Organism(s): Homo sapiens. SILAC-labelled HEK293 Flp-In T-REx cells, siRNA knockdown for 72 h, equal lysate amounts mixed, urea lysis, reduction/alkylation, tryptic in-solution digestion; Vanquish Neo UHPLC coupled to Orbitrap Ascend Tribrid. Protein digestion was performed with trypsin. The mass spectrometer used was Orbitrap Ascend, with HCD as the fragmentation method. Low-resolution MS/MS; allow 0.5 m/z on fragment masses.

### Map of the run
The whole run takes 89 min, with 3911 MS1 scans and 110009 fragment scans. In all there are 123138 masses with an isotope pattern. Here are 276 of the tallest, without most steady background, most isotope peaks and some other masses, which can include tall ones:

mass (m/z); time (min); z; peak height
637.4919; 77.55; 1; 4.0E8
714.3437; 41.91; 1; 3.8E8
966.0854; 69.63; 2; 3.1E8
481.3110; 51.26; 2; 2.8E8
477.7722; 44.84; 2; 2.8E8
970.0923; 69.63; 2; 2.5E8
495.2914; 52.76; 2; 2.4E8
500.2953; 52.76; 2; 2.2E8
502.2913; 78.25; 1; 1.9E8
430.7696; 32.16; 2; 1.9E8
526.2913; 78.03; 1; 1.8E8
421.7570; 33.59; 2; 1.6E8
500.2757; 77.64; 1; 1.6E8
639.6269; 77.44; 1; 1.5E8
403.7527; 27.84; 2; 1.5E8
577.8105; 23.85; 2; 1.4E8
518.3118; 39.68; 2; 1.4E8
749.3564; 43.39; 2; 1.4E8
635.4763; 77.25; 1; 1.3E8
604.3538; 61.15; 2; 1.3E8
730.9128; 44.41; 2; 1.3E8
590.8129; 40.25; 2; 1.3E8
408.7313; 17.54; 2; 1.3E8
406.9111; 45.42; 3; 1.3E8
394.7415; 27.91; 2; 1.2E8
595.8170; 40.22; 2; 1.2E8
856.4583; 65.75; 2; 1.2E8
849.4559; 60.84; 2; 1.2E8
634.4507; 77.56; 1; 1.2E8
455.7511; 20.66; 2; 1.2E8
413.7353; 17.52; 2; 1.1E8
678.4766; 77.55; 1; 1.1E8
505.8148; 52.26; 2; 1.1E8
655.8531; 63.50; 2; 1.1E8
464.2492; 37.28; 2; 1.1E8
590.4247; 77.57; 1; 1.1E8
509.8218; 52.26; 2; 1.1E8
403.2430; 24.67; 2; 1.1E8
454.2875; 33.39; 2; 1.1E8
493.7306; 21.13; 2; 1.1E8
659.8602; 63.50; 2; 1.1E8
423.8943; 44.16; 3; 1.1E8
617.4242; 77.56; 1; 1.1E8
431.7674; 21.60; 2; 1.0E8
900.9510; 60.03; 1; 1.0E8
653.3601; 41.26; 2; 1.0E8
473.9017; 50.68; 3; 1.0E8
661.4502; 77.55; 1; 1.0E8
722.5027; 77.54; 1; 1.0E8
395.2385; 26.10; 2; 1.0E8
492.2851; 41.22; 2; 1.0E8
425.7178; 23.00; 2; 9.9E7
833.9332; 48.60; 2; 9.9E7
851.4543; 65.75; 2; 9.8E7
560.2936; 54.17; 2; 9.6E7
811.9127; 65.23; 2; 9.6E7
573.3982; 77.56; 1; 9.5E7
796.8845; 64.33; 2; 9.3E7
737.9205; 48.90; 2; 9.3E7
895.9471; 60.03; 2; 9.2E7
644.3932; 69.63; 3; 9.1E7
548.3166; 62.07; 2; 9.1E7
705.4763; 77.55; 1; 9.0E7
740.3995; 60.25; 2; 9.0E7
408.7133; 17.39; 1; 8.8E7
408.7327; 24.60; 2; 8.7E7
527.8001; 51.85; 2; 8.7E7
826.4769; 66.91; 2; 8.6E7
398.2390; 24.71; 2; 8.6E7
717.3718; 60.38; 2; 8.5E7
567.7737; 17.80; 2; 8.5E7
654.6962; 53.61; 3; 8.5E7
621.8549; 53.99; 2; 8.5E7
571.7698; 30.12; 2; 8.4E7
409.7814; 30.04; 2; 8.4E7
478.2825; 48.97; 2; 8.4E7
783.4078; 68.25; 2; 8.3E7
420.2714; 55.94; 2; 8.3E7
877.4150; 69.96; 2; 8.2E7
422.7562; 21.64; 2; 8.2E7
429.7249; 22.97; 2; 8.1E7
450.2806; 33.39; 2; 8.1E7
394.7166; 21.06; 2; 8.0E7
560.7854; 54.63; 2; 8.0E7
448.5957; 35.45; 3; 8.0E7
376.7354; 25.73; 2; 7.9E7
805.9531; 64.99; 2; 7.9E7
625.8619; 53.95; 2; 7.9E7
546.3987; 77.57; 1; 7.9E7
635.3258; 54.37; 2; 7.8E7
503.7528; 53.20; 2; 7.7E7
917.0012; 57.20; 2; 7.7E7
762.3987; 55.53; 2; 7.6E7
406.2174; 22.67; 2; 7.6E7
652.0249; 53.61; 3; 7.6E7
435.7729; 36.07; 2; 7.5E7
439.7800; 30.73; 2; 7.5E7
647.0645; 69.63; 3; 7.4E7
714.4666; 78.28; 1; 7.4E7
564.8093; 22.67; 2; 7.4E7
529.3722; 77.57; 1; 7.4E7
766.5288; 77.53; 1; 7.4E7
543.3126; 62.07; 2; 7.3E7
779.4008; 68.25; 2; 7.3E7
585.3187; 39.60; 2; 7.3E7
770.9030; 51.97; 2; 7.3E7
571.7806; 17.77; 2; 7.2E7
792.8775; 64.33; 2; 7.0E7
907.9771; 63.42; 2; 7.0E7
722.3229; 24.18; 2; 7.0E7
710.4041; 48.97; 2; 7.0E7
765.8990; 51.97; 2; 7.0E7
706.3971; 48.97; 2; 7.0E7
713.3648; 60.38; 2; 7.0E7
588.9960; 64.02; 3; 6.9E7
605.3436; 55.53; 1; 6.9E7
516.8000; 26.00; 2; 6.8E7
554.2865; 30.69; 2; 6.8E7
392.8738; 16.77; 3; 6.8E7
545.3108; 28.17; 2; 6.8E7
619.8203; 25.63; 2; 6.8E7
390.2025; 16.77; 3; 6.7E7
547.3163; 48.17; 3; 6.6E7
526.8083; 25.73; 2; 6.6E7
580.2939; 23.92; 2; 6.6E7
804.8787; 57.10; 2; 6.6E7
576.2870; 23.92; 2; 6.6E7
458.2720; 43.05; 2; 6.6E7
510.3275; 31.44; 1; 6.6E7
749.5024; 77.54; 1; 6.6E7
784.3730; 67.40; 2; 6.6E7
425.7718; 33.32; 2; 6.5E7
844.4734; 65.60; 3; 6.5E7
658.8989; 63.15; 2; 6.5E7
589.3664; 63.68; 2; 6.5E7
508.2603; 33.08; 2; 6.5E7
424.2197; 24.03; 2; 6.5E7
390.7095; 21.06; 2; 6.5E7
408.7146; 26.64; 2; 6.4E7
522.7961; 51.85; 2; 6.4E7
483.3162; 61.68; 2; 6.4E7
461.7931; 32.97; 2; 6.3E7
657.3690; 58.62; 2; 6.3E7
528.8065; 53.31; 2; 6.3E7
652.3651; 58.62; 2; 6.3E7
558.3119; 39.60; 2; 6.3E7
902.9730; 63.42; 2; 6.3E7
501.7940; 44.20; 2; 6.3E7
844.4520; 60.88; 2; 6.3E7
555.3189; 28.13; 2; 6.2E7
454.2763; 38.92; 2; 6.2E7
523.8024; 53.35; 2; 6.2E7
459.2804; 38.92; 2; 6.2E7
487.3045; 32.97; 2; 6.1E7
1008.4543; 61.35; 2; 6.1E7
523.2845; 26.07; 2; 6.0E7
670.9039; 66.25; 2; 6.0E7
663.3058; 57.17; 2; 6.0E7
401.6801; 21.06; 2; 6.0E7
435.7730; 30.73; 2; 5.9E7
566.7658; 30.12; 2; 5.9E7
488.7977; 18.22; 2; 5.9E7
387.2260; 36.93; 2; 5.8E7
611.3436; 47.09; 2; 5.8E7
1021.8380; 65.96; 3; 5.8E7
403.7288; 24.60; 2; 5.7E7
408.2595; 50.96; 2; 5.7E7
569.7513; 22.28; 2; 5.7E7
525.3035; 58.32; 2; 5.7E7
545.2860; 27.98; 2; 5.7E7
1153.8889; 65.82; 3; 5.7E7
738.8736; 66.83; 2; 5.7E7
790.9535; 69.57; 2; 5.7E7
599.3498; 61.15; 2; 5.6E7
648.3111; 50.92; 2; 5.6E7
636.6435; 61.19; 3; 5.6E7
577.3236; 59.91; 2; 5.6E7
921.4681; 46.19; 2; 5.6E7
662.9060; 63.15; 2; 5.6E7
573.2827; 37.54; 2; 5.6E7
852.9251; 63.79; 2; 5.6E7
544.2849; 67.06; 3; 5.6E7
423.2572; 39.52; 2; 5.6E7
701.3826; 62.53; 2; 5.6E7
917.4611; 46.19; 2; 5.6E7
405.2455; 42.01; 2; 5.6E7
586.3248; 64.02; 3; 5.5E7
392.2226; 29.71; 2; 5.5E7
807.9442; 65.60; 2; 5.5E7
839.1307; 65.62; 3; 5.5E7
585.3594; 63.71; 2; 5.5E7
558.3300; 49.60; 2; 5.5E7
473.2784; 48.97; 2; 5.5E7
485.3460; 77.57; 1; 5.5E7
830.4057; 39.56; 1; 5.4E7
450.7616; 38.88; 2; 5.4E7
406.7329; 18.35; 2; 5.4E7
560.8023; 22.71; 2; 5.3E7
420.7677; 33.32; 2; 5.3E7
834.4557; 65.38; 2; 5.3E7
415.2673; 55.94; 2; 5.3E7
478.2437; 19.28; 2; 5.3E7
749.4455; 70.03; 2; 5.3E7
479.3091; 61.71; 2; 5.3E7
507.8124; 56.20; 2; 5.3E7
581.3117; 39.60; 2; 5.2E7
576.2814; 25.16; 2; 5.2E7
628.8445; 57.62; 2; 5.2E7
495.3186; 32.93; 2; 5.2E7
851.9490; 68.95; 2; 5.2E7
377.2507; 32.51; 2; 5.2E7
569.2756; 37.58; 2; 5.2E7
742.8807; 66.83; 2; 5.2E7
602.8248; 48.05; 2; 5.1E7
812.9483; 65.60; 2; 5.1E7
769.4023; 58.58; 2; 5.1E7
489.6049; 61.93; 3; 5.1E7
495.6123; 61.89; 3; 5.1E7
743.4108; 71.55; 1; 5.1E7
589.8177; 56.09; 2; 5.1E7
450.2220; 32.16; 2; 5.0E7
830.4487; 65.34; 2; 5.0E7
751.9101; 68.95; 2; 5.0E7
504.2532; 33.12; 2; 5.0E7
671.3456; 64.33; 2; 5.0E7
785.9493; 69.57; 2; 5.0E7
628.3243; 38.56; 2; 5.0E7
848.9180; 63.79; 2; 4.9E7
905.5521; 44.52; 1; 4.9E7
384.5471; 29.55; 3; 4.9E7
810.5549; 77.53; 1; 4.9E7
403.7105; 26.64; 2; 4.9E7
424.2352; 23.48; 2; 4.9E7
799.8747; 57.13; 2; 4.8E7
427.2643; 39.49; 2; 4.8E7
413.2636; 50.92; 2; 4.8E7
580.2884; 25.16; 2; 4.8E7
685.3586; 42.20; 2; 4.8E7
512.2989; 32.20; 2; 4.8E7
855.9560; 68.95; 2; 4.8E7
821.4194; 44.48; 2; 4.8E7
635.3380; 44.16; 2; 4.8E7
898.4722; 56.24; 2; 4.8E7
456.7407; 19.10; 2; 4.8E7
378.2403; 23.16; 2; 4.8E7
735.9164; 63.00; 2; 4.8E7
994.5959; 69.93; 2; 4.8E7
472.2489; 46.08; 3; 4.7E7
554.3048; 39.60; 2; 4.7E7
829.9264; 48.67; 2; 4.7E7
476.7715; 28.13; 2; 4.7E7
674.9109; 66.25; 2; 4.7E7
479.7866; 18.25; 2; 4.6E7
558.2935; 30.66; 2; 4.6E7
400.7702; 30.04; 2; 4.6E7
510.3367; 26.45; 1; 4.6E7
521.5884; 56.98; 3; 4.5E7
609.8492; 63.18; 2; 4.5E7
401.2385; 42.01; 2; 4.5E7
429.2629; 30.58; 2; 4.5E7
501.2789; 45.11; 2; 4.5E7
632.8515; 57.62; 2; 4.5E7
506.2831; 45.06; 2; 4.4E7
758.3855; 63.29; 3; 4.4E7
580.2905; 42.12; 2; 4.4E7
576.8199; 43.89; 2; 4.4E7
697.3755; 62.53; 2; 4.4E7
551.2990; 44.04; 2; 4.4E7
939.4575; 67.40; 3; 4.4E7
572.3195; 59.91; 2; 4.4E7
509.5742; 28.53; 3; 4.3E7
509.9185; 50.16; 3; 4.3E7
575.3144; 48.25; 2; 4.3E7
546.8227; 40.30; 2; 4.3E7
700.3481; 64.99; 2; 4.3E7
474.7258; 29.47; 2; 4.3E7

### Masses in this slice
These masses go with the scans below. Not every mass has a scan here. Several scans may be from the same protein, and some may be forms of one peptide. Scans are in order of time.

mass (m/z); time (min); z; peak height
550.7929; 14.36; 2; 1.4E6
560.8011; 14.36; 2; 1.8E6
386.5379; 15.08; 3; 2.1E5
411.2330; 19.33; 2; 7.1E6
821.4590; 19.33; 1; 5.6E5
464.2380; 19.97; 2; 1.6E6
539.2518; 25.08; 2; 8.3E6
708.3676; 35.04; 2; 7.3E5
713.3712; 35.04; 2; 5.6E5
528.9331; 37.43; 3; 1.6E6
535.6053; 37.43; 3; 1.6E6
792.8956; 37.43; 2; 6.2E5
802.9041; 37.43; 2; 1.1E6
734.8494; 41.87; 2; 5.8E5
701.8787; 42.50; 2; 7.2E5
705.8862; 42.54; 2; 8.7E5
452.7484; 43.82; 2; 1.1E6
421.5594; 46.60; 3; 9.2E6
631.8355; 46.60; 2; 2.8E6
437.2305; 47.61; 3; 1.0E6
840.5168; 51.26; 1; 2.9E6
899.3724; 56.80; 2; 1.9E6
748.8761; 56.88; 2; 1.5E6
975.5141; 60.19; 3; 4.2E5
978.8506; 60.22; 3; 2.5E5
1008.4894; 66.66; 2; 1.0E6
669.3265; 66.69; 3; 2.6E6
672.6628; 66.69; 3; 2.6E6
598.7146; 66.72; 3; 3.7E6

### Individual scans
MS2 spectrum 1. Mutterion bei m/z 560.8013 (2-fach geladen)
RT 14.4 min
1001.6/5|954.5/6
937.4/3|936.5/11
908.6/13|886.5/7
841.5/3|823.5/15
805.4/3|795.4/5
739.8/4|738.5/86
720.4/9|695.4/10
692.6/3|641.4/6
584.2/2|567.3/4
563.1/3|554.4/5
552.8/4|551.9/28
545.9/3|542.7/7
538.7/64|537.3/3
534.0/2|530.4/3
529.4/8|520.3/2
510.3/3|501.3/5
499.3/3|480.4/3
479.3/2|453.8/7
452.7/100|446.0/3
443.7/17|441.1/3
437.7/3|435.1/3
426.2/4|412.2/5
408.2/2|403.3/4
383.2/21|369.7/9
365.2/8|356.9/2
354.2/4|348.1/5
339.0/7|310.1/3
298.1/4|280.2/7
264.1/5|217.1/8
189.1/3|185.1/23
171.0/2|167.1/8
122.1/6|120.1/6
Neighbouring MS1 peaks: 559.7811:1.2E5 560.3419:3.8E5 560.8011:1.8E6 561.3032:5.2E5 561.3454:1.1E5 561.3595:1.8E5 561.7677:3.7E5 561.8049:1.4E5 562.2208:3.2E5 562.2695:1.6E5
Ions assigned: 185.1 (y1), 554.4 (y4), 641.4 (y5), 738.5 (y6), 369.7 (y6(2+)), 452.7 (y7(2+)), 510.3 (y8(2+)), 217.1 (b2), 383.2 (b3), 567.3 (b5), 695.4 (b6), 823.5 (b7), 936.5 (b8), 720.4 (y6-H2O), 886.5 (y7-H2O), 443.7 (y7-H2O(2+)), 1001.6 (y8-H2O), 365.2 (b3-H2O), 805.4 (b7-H2O), 189.1 (a2), 795.4 (a7), 908.6 (a8), 551.9 (p-H2O(2+)), 937.4 (b8 M+1)
Peptide candidates:
1. TDR(+10.01)PSQQLR(+10.01) - high
From: Beta-galactosidase (lacZ, P00722, Escherichia coli)

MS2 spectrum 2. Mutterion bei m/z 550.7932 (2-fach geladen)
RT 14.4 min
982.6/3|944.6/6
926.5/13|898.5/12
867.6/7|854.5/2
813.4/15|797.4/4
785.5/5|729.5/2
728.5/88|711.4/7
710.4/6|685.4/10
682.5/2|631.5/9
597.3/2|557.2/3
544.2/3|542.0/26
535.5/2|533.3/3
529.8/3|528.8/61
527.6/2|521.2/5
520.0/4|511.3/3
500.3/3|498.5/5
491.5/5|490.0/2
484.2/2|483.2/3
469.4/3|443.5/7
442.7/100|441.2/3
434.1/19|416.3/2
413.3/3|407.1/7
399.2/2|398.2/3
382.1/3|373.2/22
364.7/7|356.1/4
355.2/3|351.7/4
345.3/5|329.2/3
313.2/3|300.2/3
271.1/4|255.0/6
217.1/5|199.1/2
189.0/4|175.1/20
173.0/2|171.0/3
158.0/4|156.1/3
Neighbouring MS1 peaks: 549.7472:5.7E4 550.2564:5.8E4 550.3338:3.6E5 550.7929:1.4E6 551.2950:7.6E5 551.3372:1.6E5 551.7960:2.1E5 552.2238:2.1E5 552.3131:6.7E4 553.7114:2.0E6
Against scan 1, this peptide measures about 20.02 Da lighter. Recurring here: scan 1's b2. Shifted by that mass, divided by the ion's charge: scan 1's y7(2+) to 442.7, y8(2+) to 500.3.
Ions assigned: 175.1 (y1), 416.3 (y3), 631.5 (y5), 728.5 (y6), 442.7 (y7(2+)), 500.3 (y8(2+)), 217.1 (b2), 373.2 (b3), 557.2 (b5), 685.4 (b6), 813.4 (b7), 926.5 (b8), 710.4 (y6-H2O), 711.4 (y6-NH3), 982.6 (y8-NH3), 199.1 (b2-H2O), 355.2 (b3-H2O), 189.0 (a2), 345.3 (a3), 898.5 (a8), 542.0 (p-H2O(2+)), 729.5 (y6 M+1)
Peptide candidates:
1. TDRPSQQLR - high
From: Beta-galactosidase (lacZ, P00722, Escherichia coli)

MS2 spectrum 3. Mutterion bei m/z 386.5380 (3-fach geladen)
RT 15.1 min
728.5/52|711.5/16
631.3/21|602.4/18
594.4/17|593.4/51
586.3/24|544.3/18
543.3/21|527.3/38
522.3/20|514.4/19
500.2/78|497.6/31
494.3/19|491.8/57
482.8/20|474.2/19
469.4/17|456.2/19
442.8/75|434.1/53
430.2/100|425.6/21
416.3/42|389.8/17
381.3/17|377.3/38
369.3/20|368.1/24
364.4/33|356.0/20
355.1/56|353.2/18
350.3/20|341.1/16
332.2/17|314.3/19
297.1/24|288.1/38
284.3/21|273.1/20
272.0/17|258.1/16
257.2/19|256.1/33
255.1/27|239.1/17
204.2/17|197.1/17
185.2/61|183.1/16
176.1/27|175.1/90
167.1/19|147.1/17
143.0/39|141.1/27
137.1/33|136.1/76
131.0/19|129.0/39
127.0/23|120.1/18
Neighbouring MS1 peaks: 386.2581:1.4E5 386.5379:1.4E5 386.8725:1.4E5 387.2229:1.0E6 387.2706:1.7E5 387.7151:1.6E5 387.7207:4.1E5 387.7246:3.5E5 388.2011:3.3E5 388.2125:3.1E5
Relative to scan 2, this peptide measures about 57.02 Da heavier. The peaks in common include that scan's y1, y3, y5, y6, y7(2+) and y8(2+). Shifted by that mass: scan 2's b3 to 430.2.
Ions assigned: 175.1 (y1), 288.1 (y2), 416.3 (y3), 631.3 (y5), 728.5 (y6), 442.8 (y7(2+)), 500.2 (y8(2+)), 430.2 (b3), 527.3 (b4), 131.0 (a1)
Peptide candidates:
1. (+57.02)-TDRPSQQLR - medium
From: Beta-galactosidase (lacZ, P00722, Escherichia coli), if the peptide is right

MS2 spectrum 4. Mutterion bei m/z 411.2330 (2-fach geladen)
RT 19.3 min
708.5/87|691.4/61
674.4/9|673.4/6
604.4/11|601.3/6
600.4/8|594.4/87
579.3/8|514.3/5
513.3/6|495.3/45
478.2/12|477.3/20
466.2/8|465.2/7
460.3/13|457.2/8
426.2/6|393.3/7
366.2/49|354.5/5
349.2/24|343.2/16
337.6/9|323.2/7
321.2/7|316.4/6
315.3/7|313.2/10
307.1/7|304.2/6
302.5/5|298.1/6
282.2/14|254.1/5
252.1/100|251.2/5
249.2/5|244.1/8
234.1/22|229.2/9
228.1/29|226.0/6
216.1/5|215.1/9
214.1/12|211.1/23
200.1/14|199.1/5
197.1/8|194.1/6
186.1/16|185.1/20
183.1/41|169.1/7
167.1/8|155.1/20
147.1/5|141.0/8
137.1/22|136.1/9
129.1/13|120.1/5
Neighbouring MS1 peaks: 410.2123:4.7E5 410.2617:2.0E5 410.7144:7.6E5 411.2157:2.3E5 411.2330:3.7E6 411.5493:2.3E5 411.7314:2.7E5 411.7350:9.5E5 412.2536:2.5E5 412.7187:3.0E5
Ions assigned: 155.1 (y1), 252.1 (y2), 366.2 (y3), 495.3 (y4), 594.4 (y5), 708.5 (y6), 228.1 (b2), 137.1 (y1-H2O), 234.1 (y2-H2O), 349.2 (y3-NH3), 477.3 (y4-H2O), 211.1 (b2-NH3), 200.1 (a2)
Peptide candidates:
1. LNVENPK(+8.01) - high
From: Beta-galactosidase (lacZ, P00722, Escherichia coli)

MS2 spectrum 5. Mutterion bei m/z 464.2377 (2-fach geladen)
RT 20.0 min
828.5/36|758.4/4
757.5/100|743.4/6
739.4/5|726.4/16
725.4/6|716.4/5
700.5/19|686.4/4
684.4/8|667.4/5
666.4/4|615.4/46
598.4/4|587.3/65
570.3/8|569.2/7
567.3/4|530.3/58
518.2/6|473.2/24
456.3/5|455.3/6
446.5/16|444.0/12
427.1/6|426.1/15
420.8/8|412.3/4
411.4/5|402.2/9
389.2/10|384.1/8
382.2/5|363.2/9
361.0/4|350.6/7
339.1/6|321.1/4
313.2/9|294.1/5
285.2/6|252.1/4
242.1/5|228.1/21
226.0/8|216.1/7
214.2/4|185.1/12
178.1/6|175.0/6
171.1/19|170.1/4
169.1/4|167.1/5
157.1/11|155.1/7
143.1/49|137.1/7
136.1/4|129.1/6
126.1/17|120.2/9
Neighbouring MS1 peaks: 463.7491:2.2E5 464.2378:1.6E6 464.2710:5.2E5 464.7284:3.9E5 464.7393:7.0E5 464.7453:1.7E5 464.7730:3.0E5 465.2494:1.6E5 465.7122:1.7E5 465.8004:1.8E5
Ions assigned: 185.1 (y1), 242.1 (y2), 402.2 (y3), 473.2 (y4), 587.3 (y5), 700.5 (y6), 757.5 (y7), 828.5 (y8), 171.1 (b2), 228.1 (b3), 686.4 (b7), 743.4 (b8), 167.1 (y1-H2O), 384.1 (y3-H2O), 570.3 (y5-NH3), 725.4 (b8-H2O), 726.4 (b8-NH3), 143.1 (a2), 313.2 (a4), 758.4 (y7 M+1)
Peptide candidates:
1. VAGINAC(+57.02)GR(+10.01) - high
From: Host cell factor 1 (HCFC1, P51610)

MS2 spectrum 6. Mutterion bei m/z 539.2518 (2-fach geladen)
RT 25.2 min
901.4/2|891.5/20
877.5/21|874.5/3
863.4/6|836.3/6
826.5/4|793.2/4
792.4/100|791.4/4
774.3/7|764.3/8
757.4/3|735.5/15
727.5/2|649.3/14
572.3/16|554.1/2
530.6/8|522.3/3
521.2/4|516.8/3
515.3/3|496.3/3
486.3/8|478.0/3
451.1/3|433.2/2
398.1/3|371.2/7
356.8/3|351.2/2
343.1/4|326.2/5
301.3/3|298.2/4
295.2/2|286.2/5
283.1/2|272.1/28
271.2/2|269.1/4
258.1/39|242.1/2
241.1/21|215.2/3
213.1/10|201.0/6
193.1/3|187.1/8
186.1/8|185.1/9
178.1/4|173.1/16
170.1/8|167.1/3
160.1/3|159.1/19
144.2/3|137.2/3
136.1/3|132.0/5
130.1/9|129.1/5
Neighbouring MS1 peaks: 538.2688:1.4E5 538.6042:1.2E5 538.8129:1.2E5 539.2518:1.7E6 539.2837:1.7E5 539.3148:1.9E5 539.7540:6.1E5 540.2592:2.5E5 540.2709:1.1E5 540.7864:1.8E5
Ions assigned: 185.1 (y1), 272.1 (y2), 515.3 (y4), 572.3 (y5), 735.5 (y6), 792.4 (y7), 891.5 (y8), 286.2 (b2), 343.1 (b3), 774.3 (y7-H2O), 874.5 (y8-NH3), 258.1 (a2 or y4(2+)), 136.1 (Imm-Y)
Peptide candidates:
1. WVGYGQDSR(+10.01) - high
From: Beta-galactosidase (lacZ, P00722, Escherichia coli)

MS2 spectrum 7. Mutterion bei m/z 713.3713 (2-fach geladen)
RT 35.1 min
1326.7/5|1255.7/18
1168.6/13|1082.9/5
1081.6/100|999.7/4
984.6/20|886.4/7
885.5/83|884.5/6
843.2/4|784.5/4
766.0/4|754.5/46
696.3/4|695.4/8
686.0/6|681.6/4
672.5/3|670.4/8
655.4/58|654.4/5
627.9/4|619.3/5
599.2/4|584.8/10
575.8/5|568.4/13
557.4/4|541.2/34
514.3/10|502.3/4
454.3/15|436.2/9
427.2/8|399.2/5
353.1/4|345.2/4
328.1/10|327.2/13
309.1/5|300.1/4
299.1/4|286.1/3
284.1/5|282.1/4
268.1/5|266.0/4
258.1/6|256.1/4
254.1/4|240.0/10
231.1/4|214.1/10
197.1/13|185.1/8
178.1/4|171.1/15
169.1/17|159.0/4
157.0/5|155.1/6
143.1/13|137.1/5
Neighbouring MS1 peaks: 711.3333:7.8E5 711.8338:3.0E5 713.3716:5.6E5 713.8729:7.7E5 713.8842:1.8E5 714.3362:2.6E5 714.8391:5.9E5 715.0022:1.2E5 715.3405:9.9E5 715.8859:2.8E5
Ions assigned: 185.1 (y1), 286.1 (y2), 454.3 (y4), 568.4 (y5), 655.4 (y6), 754.5 (y7), 885.5 (y8), 984.6 (y9), 1081.6 (y10), 1168.6 (y11), 584.8 (y11(2+)), 1255.7 (y12), 1326.7 (y13), 171.1 (b2), 258.1 (b3), 345.2 (b4), 672.5 (b7), 268.1 (y2-H2O), 436.2 (y4-H2O), 240.0 (b3-H2O), 327.2 (b4-H2O), 654.4 (b7-H2O), 143.1 (a2), 541.2 (b6 or y10(2+)), 886.4 (y8 M+1)
Peptide candidates:
1. VASSPVMVSNPATR(+10.01) - high
From: Host cell factor 1 (HCFC1, P51610)

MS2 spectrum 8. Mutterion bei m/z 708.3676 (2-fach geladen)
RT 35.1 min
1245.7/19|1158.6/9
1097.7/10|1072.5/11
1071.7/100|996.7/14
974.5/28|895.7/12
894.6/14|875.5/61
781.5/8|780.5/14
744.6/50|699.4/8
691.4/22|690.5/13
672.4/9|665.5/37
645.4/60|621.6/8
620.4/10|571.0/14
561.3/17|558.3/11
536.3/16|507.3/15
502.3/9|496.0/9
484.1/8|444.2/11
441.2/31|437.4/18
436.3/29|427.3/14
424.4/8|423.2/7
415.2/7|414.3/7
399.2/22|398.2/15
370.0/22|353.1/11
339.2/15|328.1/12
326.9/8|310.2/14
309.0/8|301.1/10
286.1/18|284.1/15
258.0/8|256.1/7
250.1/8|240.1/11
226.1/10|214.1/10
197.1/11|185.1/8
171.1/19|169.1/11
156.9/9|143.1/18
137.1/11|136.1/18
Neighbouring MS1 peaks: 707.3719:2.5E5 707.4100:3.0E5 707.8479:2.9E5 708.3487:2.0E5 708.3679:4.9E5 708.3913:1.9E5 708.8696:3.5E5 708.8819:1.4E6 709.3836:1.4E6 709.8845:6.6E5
Against scan 7, this peptide measures about 10.01 Da lighter. Shared peaks include scan 7's b2, b3 and b7. Shifted by that mass: scan 7's y4 to 444.2, y5 to 558.3, y6 to 645.4, y7 to 744.6, y8 to 875.5.
Ions assigned: 444.2 (y4), 558.3 (y5), 645.4 (y6), 744.6 (y7), 875.5 (y8), 974.5 (y9), 1071.7 (y10), 536.3 (y10(2+)), 1158.6 (y11), 1245.7 (y12), 171.1 (b2), 258.0 (b3), 672.4 (b7), 427.3 (y4-NH3), 240.1 (b3-H2O), 424.4 (b5-H2O), 143.1 (a2), 414.3 (a5), 699.4 (p-H2O(2+)), 1072.5 (y10 M+1)
Peptide candidates:
1. VASSPVMVSNPATR - high
From: Host cell factor 1 (HCFC1, P51610)

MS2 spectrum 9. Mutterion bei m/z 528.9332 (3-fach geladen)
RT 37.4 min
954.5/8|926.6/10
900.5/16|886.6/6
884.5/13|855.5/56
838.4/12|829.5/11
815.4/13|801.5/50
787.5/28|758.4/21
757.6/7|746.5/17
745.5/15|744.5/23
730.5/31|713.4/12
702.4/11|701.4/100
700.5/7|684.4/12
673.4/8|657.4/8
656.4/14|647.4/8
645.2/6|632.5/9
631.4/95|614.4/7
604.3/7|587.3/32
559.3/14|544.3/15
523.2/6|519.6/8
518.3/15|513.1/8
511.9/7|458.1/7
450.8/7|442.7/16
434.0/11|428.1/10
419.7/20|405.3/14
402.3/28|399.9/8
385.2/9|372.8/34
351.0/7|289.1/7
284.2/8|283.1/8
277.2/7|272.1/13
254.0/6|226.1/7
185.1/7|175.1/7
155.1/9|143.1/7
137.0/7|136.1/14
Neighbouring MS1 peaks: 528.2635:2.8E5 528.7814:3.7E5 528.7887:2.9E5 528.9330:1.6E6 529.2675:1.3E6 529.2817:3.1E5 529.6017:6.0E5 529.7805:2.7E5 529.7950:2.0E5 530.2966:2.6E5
Ions assigned: 175.1 (y1), 289.1 (y2), 402.3 (y3), 631.4 (y5), 730.5 (y6), 787.5 (y7), 884.5 (y8), 442.7 (y8(2+)), 272.1 (b2), 458.1 (b3), 587.3 (b4), 701.4 (b5), 399.9 (b6(2+)), 855.5 (b7), 428.1 (b7(2+)), 954.5 (b8), 614.4 (y5-NH3), 713.4 (y6-NH3), 684.4 (b5-NH3), 838.4 (b7-NH3), 559.3 (a4), 673.4 (a5), 385.2 (y3-NH3 or y7-H2O(2+)), 632.5 (y5 M+1), 702.4 (b5 M+1)
Peptide candidates:
1. RDWENPGVTQLNR - high
From: Beta-galactosidase (lacZ, P00722, Escherichia coli)

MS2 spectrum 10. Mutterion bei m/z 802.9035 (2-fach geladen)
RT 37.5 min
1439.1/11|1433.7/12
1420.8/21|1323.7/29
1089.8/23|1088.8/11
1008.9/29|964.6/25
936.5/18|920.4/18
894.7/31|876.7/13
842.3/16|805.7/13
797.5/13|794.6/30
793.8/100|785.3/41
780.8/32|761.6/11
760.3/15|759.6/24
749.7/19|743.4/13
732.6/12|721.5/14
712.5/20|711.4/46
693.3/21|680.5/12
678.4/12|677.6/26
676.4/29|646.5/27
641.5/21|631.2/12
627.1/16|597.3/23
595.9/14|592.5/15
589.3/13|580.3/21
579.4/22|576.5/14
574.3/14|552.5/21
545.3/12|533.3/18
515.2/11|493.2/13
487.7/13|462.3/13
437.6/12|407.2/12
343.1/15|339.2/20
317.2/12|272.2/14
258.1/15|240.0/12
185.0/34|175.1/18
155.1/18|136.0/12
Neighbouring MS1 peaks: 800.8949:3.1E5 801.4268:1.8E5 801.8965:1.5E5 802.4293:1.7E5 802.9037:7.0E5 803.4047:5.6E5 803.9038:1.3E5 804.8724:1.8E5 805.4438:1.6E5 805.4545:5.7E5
Ions assigned: 185.0 (y1), 641.5 (y5), 797.5 (y7), 894.7 (y8), 1008.9 (y9), 1323.7 (y11), 597.3 (b4), 711.4 (b5), 964.6 (b8), 1420.8 (b12), 876.7 (y8-H2O), 579.4 (b4-H2O), 693.3 (b5-H2O), 793.8 (p-H2O(2+)), 712.5 (b5 M+1)
Peptide candidates:
1. R(+10.01)DWENPGVTQLNR(+10.01) - high
From: Beta-galactosidase (lacZ, P00722, Escherichia coli)

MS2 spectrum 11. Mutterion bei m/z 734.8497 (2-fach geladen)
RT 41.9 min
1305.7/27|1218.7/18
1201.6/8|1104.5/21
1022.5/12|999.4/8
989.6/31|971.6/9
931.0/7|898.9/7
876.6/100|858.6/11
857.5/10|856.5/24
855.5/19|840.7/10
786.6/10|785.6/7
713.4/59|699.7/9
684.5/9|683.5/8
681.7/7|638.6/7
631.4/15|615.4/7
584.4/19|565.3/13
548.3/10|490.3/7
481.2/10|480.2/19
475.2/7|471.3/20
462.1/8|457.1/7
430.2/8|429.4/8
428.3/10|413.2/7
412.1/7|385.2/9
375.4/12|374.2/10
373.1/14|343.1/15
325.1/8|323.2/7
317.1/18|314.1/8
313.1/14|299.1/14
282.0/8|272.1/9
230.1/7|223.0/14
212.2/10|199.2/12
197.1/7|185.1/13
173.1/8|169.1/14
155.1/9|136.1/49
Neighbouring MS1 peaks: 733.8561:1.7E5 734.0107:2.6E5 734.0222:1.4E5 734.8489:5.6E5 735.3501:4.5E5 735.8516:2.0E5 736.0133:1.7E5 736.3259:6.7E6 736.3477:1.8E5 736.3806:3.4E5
Ions assigned: 185.1 (y1), 272.1 (y2), 343.1 (y3), 471.3 (y4), 584.4 (y5), 713.4 (y6), 876.6 (y7), 989.6 (y8), 1104.5 (y9), 1218.7 (y10), 1305.7 (y11), 480.2 (b4), 325.1 (y3-H2O), 858.6 (y7-H2O), 971.6 (y8-H2O), 1201.6 (y10-NH3), 462.1 (b4-H2O), 223.0 (a2), 565.3 (a5)
Peptide candidates:
1. YSNDLYELQASR(+10.01) - high
From: Host cell factor 1 (HCFC1, P51610)

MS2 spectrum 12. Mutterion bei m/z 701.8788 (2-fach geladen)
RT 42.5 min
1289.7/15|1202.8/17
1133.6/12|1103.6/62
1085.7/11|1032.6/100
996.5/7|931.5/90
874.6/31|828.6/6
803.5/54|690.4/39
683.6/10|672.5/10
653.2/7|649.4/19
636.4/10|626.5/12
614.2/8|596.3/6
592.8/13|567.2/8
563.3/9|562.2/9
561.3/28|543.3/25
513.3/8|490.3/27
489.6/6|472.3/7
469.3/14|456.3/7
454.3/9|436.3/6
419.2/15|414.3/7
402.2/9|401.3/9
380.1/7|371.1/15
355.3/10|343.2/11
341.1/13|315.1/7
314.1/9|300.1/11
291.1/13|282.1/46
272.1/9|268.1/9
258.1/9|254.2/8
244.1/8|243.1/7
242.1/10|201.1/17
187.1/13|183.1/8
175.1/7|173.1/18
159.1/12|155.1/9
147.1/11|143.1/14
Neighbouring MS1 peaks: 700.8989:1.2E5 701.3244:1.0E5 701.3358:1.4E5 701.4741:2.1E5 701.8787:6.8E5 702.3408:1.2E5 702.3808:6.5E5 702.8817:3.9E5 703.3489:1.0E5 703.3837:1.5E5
Ions assigned: 147.1 (y1), 291.1 (y3), 419.2 (y4), 490.3 (y5), 561.3 (y6), 690.4 (y7), 803.5 (y8), 874.6 (y9), 931.5 (y10), 1032.6 (y11), 1103.6 (y12), 1202.8 (y13), 1289.7 (y14), 201.1 (b2), 300.1 (b3), 371.1 (b4), 401.3 (y4-H2O), 636.4 (y14-H2O(2+)), 282.1 (b3-H2O), 454.3 (b5-H2O), 173.1 (a2), 272.1 (a3), 543.3 (y6-H2O or y12-H2O(2+)), 562.2 (y6 M+1)
Peptide candidates:
1. ISVATGALEAAQGSK - high
From: Host cell factor 1 (HCFC1, P51610)

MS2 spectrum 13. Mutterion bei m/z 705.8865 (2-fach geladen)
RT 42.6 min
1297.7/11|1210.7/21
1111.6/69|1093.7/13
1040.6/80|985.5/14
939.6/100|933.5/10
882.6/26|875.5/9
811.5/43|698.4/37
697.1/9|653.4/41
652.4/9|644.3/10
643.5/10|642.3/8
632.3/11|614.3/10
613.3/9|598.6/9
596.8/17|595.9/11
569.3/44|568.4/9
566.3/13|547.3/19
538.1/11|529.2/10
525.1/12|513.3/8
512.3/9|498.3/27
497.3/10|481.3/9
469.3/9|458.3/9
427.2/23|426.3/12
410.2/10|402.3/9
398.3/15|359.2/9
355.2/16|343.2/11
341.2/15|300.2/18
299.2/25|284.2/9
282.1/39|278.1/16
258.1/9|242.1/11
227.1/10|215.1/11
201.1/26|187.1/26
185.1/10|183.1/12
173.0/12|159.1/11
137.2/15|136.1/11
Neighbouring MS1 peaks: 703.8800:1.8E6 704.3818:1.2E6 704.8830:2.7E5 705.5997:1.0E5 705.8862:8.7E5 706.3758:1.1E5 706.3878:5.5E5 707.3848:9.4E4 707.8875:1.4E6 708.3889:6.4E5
Against scan 12, the neutral mass is about 8.02 Da heavier. Recurring here: that scan's b2 and b3. Shifted by that mass: that scan's y3 to 299.2, y4 to 427.2, y5 to 498.3, y6 to 569.3, y7 to 698.4.
Ions assigned: 242.1 (y2), 299.2 (y3), 427.2 (y4), 498.3 (y5), 569.3 (y6), 698.4 (y7), 811.5 (y8), 882.6 (y9), 939.6 (y10), 1040.6 (y11), 1111.6 (y12), 1210.7 (y13), 1297.7 (y14), 201.1 (b2), 300.2 (b3), 137.2 (y1-H2O), 410.2 (y4-NH3), 481.3 (y5-NH3), 183.1 (b2-H2O), 282.1 (b3-H2O), 343.2 (a4), 697.1 (p-H2O(2+))
Peptide candidates:
1. ISVATGALEAAQGSK(+8.01) - high
From: Host cell factor 1 (HCFC1, P51610)

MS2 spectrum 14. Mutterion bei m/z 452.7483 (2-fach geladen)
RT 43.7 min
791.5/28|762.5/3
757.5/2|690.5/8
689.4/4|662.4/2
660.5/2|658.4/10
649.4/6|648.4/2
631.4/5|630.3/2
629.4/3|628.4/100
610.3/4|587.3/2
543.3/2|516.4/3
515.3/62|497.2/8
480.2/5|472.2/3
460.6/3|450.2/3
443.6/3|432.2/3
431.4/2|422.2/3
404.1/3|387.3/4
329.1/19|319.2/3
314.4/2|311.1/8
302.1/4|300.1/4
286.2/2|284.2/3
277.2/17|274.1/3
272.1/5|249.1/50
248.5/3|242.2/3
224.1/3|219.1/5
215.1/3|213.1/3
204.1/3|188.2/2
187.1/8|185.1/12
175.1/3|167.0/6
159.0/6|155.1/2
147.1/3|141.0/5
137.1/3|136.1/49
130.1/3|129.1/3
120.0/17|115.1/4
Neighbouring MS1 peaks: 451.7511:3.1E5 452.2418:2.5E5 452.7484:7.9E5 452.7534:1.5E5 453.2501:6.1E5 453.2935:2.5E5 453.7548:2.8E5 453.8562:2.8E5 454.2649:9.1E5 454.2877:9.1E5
Ions assigned: 185.1 (y1), 242.2 (y2), 329.1 (y3), 515.3 (y4), 628.4 (y5), 791.5 (y6), 277.2 (b2), 224.1 (y2-H2O), 610.3 (y5-H2O), 249.1 (a2), 136.1 (Imm-Y), 159.0 (Imm-W), 516.4 (y4 M+1), 629.4 (y5 M+1)
Peptide candidates:
1. LYIWSGR(+10.01) - high
From: Host cell factor 1 (HCFC1, P51610)

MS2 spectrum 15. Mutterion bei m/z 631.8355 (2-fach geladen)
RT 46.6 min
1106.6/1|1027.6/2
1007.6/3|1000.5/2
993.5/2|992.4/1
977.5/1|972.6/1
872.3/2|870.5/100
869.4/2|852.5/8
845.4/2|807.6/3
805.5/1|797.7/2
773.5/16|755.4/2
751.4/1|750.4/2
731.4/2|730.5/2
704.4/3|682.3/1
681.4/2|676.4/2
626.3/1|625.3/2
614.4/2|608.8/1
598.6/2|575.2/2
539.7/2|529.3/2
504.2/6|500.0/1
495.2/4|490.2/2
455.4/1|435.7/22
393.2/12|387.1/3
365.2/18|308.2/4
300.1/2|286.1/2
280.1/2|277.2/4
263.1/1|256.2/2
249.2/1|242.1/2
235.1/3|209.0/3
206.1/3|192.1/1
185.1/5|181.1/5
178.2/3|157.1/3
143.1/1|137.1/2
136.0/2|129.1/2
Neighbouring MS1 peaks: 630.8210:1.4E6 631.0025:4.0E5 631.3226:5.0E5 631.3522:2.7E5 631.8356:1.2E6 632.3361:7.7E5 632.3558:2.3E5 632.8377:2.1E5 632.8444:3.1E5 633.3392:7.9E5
Ions assigned: 676.4 (y5), 773.5 (y6), 387.1 (y6(2+)), 870.5 (y7), 435.7 (y7(2+)), 1007.6 (y8), 504.2 (y8(2+)), 393.2 (b4), 852.5 (y7-H2O), 157.1 (a2), 365.2 (a4)
Peptide candidates:
1. LAAHPPFASWR(+10.01) - high
From: Beta-galactosidase (lacZ, P00722, Escherichia coli)

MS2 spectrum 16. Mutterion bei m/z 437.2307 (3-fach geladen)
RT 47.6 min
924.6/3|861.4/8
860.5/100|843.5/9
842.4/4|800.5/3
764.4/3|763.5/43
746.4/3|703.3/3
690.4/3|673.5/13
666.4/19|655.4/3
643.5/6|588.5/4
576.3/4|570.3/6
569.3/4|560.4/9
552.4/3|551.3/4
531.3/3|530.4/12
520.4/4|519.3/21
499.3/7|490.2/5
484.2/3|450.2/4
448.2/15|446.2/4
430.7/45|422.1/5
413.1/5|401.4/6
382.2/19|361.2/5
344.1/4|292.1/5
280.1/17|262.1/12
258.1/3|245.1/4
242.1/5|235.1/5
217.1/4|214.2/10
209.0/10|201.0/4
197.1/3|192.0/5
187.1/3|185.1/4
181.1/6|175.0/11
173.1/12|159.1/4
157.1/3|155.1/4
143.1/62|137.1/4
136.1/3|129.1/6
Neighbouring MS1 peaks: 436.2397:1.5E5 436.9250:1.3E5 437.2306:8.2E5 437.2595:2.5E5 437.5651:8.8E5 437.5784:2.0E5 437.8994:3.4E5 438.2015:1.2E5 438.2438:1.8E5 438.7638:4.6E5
Ions assigned: 175.0 (y1), 361.2 (y2), 448.2 (y3), 519.3 (y4), 666.4 (y5), 763.5 (y6), 382.2 (y6(2+)), 860.5 (y7), 430.7 (y7(2+)), 499.3 (y8(2+)), 570.3 (y10(2+)), 242.1 (b2), 450.2 (b4), 344.1 (y2-NH3), 746.4 (y6-NH3), 842.4 (y7-H2O), 843.5 (y7-NH3), 143.1 (a1), 214.2 (a2), 159.1 (Imm-W), 520.4 (y4 M+1), 764.4 (y6 M+1), 861.4 (y7 M+1)
Peptide candidates:
1. (+57.02)-LAAHPPFASWR - fairly high
From: Beta-galactosidase (lacZ, P00722, Escherichia coli)

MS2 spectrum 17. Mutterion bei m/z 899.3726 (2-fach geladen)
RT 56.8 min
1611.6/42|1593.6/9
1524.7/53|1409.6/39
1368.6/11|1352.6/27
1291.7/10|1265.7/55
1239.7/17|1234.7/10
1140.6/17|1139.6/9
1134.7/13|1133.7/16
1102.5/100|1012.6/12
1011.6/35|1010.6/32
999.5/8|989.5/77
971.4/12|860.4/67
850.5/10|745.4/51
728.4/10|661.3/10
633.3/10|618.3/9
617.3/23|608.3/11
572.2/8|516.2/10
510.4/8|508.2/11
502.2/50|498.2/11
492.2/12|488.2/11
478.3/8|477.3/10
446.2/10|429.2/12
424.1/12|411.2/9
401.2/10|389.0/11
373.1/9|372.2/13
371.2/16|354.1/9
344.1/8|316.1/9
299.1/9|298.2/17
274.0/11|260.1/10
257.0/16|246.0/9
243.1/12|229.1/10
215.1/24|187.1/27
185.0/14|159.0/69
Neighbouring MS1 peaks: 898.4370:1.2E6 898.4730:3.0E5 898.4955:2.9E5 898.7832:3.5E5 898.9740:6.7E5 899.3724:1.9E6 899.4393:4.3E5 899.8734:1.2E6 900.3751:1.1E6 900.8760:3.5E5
Ions assigned: 185.0 (y1), 502.2 (y3), 617.3 (y4), 745.4 (y5), 860.4 (y6), 989.5 (y7), 1102.5 (y8), 1265.7 (y9), 633.3 (y9(2+)), 1352.6 (y10), 1409.6 (y11), 1524.7 (y12), 1611.6 (y13), 389.0 (b3), 446.2 (b4), 354.1 (y2-NH3), 728.4 (y5-NH3), 971.4 (y7-H2O), 429.2 (b4-NH3), 246.0 (a2), 371.2 (y2 or b3-H2O), 618.3 (y4 M+1)
Peptide candidates:
1. WSDGSYLEDQDMWR(+10.01) - high
From: Beta-galactosidase (lacZ, P00722, Escherichia coli)

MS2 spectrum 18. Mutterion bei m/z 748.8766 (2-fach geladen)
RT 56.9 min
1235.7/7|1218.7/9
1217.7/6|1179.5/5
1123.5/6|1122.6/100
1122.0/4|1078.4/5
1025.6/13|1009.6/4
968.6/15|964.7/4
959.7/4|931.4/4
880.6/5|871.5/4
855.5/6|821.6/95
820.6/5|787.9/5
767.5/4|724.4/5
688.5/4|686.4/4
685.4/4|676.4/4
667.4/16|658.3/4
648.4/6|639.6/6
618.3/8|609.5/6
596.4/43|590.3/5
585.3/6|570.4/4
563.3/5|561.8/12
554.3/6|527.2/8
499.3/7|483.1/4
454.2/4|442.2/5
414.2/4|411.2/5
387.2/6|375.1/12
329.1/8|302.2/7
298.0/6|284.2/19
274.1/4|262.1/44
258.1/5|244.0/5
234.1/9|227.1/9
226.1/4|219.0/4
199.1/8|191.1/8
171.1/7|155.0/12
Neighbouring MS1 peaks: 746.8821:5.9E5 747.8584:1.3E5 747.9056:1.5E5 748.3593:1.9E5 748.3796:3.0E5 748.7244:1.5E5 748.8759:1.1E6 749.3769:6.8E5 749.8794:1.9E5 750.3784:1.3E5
Ions assigned: 155.0 (y1), 499.3 (y4), 596.4 (y5), 667.4 (y6), 724.4 (y7), 821.6 (y8), 968.6 (y9), 1025.6 (y10), 1122.6 (y11), 561.8 (y11(2+)), 1235.7 (y12), 618.3 (y12(2+)), 262.1 (b2), 375.1 (b3), 676.4 (b6), 1217.7 (y12-H2O), 1218.7 (y12-NH3), 244.0 (b2-H2O), 454.2 (b4-H2O), 658.3 (b6-H2O), 234.1 (a2), 648.4 (a6), 1123.5 (y11 M+1)
Peptide candidates:
1. TC(+57.02)LPGFPGAPC(+57.02)AIK(+8.01) - high
From: Host cell factor 1 (HCFC1, P51610)

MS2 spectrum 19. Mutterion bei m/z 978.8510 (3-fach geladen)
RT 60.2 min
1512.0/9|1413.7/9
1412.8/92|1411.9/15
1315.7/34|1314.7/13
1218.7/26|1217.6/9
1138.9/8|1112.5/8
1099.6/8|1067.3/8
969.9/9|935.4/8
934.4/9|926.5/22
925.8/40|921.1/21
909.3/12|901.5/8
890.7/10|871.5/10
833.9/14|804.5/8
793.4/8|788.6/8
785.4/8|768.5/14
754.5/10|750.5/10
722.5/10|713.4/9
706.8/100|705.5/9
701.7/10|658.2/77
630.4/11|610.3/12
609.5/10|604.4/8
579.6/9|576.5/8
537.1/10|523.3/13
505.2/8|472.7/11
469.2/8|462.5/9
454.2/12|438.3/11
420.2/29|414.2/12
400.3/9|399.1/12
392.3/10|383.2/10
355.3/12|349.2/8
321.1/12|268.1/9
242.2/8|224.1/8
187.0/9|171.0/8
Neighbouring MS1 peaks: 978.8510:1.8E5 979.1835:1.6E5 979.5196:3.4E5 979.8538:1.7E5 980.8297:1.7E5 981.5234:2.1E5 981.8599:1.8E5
Ions assigned: 523.3 (y5), 750.5 (y7), 1218.7 (y11), 1315.7 (y12), 658.2 (y12(2+)), 1412.8 (y13), 706.8 (y13(2+)), 1512.0 (y14), 925.8 (y18(2+)), 171.0 (b2), 788.6 (b8), 505.2 (y5-H2O), 604.4 (y6-H2O), 355.3 (b4-H2O), 871.5 (b9-H2O), 1413.7 (y13 M+1)
Peptide candidates:
1. AVTTVTQSTPVPGPSVPPPEELQVSPGPR(+10.01) - fairly high
From: Host cell factor 1 (HCFC1, P51610)

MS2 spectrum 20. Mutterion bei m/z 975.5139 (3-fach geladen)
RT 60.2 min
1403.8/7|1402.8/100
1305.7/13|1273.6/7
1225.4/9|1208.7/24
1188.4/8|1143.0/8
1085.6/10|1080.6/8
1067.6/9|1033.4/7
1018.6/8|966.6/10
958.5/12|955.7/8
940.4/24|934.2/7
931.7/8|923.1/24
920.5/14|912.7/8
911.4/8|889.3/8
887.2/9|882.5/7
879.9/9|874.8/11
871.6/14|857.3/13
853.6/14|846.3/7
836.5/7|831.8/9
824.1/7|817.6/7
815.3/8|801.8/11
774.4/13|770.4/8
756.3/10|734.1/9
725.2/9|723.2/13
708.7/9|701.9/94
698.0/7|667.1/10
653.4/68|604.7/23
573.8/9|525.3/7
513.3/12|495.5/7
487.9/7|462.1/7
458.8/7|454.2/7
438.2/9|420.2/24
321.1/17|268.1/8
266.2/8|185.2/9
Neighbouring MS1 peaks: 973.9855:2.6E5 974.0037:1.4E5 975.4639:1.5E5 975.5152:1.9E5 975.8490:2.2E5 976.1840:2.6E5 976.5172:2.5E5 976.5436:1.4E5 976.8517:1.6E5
Compared with scan 19, the neutral mass is about 10.01 Da lighter. Shifted by that mass, divided by the ion's charge: scan 19's y5 to 513.3, y11 to 1208.7, y12 to 1305.7, y12(2+) to 653.4, y13 to 1402.8.
Ions assigned: 513.3 (y5), 853.6 (y8), 1208.7 (y11), 1305.7 (y12), 653.4 (y12(2+)), 1402.8 (y13), 701.9 (y13(2+)), 920.5 (y18(2+)), 1018.6 (y20(2+)), 1085.6 (b11), 836.5 (y8-NH3), 454.2 (b5-H2O), 770.4 (b8-H2O), 1067.6 (b11-H2O), 1403.8 (y13 M+1)
Peptide candidates:
1. AVTTVTQSTPVPGPSVPPPEELQVSPGPR - fairly high
From: Host cell factor 1 (HCFC1, P51610)

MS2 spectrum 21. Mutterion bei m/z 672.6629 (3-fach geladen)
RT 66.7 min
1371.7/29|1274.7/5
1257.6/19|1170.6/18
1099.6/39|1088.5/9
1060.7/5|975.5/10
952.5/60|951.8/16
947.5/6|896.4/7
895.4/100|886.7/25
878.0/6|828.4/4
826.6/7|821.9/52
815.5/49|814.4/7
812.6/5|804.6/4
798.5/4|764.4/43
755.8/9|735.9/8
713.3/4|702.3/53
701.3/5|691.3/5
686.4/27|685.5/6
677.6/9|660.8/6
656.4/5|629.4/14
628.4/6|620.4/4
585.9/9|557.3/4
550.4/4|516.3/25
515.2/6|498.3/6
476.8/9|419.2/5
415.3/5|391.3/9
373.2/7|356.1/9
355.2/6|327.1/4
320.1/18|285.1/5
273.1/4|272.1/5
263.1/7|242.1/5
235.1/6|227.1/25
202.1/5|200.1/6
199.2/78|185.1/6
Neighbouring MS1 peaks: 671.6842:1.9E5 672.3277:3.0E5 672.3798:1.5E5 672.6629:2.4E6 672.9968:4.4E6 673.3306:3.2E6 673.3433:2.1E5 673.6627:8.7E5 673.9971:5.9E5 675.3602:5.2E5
Ions assigned: 185.1 (y1), 242.1 (y2), 356.1 (y3), 516.3 (y4), 702.3 (y5), 815.5 (y6), 952.5 (y7), 476.8 (y7(2+)), 1099.6 (y8), 550.4 (y8(2+)), 1170.6 (y9), 585.9 (y9(2+)), 391.3 (y9(3+)), 1257.6 (y10), 629.4 (y10(2+)), 1371.7 (y11), 686.4 (y11(2+)), 735.9 (y12(2+)), 764.4 (y13(2+)), 821.9 (y14(2+)), 895.4 (y15(2+)), 951.8 (y16(2+)), 227.1 (b2), 498.3 (y4-H2O), 798.5 (y6-NH3), 620.4 (y10-H2O(2+)), 677.6 (y11-H2O(2+)), 886.7 (y15-H2O(2+)), 199.2 (a2)
Peptide candidates:
1. IIFDGVNSAFHLWC(+57.02)NGR(+10.01) - high
From: Beta-galactosidase (lacZ, P00722, Escherichia coli)

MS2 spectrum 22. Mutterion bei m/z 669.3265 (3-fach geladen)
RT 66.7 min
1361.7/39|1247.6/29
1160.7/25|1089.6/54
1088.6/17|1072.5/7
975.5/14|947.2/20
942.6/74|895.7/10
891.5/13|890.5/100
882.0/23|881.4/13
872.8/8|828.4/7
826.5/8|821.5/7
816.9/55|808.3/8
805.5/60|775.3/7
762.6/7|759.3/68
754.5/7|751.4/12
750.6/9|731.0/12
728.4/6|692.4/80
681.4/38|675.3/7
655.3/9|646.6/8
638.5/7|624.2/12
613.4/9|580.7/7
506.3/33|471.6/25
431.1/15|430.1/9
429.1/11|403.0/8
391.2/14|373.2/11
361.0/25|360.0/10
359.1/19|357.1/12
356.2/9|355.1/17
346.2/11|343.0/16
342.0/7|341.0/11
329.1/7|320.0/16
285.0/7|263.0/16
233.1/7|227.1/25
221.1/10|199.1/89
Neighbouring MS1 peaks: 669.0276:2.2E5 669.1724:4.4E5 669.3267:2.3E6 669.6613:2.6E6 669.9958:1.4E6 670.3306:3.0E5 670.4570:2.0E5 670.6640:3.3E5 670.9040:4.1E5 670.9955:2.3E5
Against scan 21, this peptide measures about 10.01 Da lighter. Recurring here: that scan's b2. Shifted by that mass: scan 21's y3 to 346.2, y4 to 506.3, y5 to 692.4, y6 to 805.5, y7 to 942.6.
Ions assigned: 346.2 (y3), 506.3 (y4), 692.4 (y5), 805.5 (y6), 942.6 (y7), 1089.6 (y8), 1160.7 (y9), 580.7 (y9(2+)), 1247.6 (y10), 624.2 (y10(2+)), 1361.7 (y11), 681.4 (y11(2+)), 731.0 (y12(2+)), 816.9 (y14(2+)), 890.5 (y15(2+)), 947.2 (y16(2+)), 227.1 (b2), 329.1 (y3-NH3), 675.3 (y5-NH3), 1072.5 (y8-NH3), 828.4 (b8-H2O), 199.1 (a2), 759.3 (y13(2+) or b7)
Peptide candidates:
1. IIFDGVNSAFHLWC(+57.02)NGR - high
From: Beta-galactosidase (lacZ, P00722, Escherichia coli)

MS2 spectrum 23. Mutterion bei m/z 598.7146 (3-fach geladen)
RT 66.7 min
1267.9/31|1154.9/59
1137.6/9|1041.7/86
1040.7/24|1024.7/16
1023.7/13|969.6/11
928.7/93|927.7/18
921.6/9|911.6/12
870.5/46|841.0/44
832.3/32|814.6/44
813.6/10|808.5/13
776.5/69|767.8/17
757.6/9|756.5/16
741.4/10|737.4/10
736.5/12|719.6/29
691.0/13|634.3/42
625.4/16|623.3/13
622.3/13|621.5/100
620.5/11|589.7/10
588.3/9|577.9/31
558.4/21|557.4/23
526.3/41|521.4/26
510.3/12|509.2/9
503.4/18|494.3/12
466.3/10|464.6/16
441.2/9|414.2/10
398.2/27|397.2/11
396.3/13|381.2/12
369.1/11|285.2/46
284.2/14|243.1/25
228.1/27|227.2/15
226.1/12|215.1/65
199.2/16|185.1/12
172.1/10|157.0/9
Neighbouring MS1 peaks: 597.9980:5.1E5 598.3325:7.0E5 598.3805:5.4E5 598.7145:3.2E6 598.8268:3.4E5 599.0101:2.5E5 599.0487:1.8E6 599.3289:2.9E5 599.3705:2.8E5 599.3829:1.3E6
Ions assigned: 185.1 (y1), 621.5 (y5), 757.6 (y6), 814.6 (y7), 928.7 (y8), 1041.7 (y9), 521.4 (y9(2+)), 1154.9 (y10), 577.9 (y10(2+)), 1267.9 (y11), 634.3 (y11(2+)), 691.0 (y12(2+)), 719.6 (y13(2+)), 776.5 (y14(2+)), 841.0 (y15(2+)), 243.1 (b2), 414.2 (b4), 911.6 (y8-NH3), 1024.7 (y9-NH3), 832.3 (y15-H2O(2+)), 396.3 (b4-H2O), 509.2 (b5-H2O), 736.5 (b7-NH3), 215.1 (a2), 510.3 (b5-NH3 or b10-H2O(2+)), 622.3 (y5 M+1)
Peptide candidates:
1. IENGLLLLNGK(+8.01)PLLIR(+10.01) - high
From: Beta-galactosidase (lacZ, P00722, Escherichia coli)

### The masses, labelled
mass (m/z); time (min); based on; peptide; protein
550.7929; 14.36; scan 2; TDRPSQQLR; lacZ
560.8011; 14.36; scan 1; TDR(+10.01)PSQQLR(+10.01); lacZ
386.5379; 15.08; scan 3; (+57.02)-TDRPSQQLR (uncertain); lacZ, if the peptide is right
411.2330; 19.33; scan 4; LNVENPK(+8.01); lacZ
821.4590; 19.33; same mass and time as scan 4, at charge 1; LNVENPK(+8.01); lacZ
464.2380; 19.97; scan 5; VAGINAC(+57.02)GR(+10.01); HCFC1
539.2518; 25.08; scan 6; WVGYGQDSR(+10.01); lacZ
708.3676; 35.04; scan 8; VASSPVMVSNPATR; HCFC1
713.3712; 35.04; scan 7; VASSPVMVSNPATR(+10.01); HCFC1
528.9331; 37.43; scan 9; RDWENPGVTQLNR; lacZ
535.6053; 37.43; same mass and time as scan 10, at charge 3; R(+10.01)DWENPGVTQLNR(+10.01); lacZ
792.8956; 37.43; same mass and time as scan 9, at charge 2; RDWENPGVTQLNR; lacZ
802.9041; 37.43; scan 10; R(+10.01)DWENPGVTQLNR(+10.01); lacZ
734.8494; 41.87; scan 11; YSNDLYELQASR(+10.01); HCFC1
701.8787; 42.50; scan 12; ISVATGALEAAQGSK; HCFC1
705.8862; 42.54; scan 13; ISVATGALEAAQGSK(+8.01); HCFC1
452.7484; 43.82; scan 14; LYIWSGR(+10.01); HCFC1
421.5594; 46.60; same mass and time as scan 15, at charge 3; LAAHPPFASWR(+10.01); lacZ
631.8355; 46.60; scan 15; LAAHPPFASWR(+10.01); lacZ
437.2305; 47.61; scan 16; (+57.02)-LAAHPPFASWR; lacZ
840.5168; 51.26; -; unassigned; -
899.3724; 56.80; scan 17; WSDGSYLEDQDMWR(+10.01); lacZ
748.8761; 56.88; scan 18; TC(+57.02)LPGFPGAPC(+57.02)AIK(+8.01); HCFC1
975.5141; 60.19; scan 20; AVTTVTQSTPVPGPSVPPPEELQVSPGPR; HCFC1
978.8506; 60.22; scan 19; AVTTVTQSTPVPGPSVPPPEELQVSPGPR(+10.01); HCFC1
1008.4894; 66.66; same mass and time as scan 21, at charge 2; IIFDGVNSAFHLWC(+57.02)NGR(+10.01); lacZ
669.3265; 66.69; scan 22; IIFDGVNSAFHLWC(+57.02)NGR; lacZ
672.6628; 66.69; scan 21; IIFDGVNSAFHLWC(+57.02)NGR(+10.01); lacZ
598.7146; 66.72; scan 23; IENGLLLLNGK(+8.01)PLLIR(+10.01); lacZ

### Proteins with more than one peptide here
- Scans 1, 2, 4, 6, 9, 10, 15, 16, 17, 21, 22 and 23: 8 peptides of Beta-galactosidase (lacZ, P00722, Escherichia coli). These scans cover residues 15-38, 45-53, 142-167, 192-205, 294-300 and 338-353 of its 1024 residues. Scan 3 may belong here too.
- Scans 5, 7, 8, 11, 12, 13, 14, 18, 19 and 20: 7 peptides of Host cell factor 1 (HCFC1, P51610). These scans cover residues 106-117, 334-340, 595-608, 1149-1163, 1483-1511, 1866-1874 and 1885-1898 of its 2035 residues.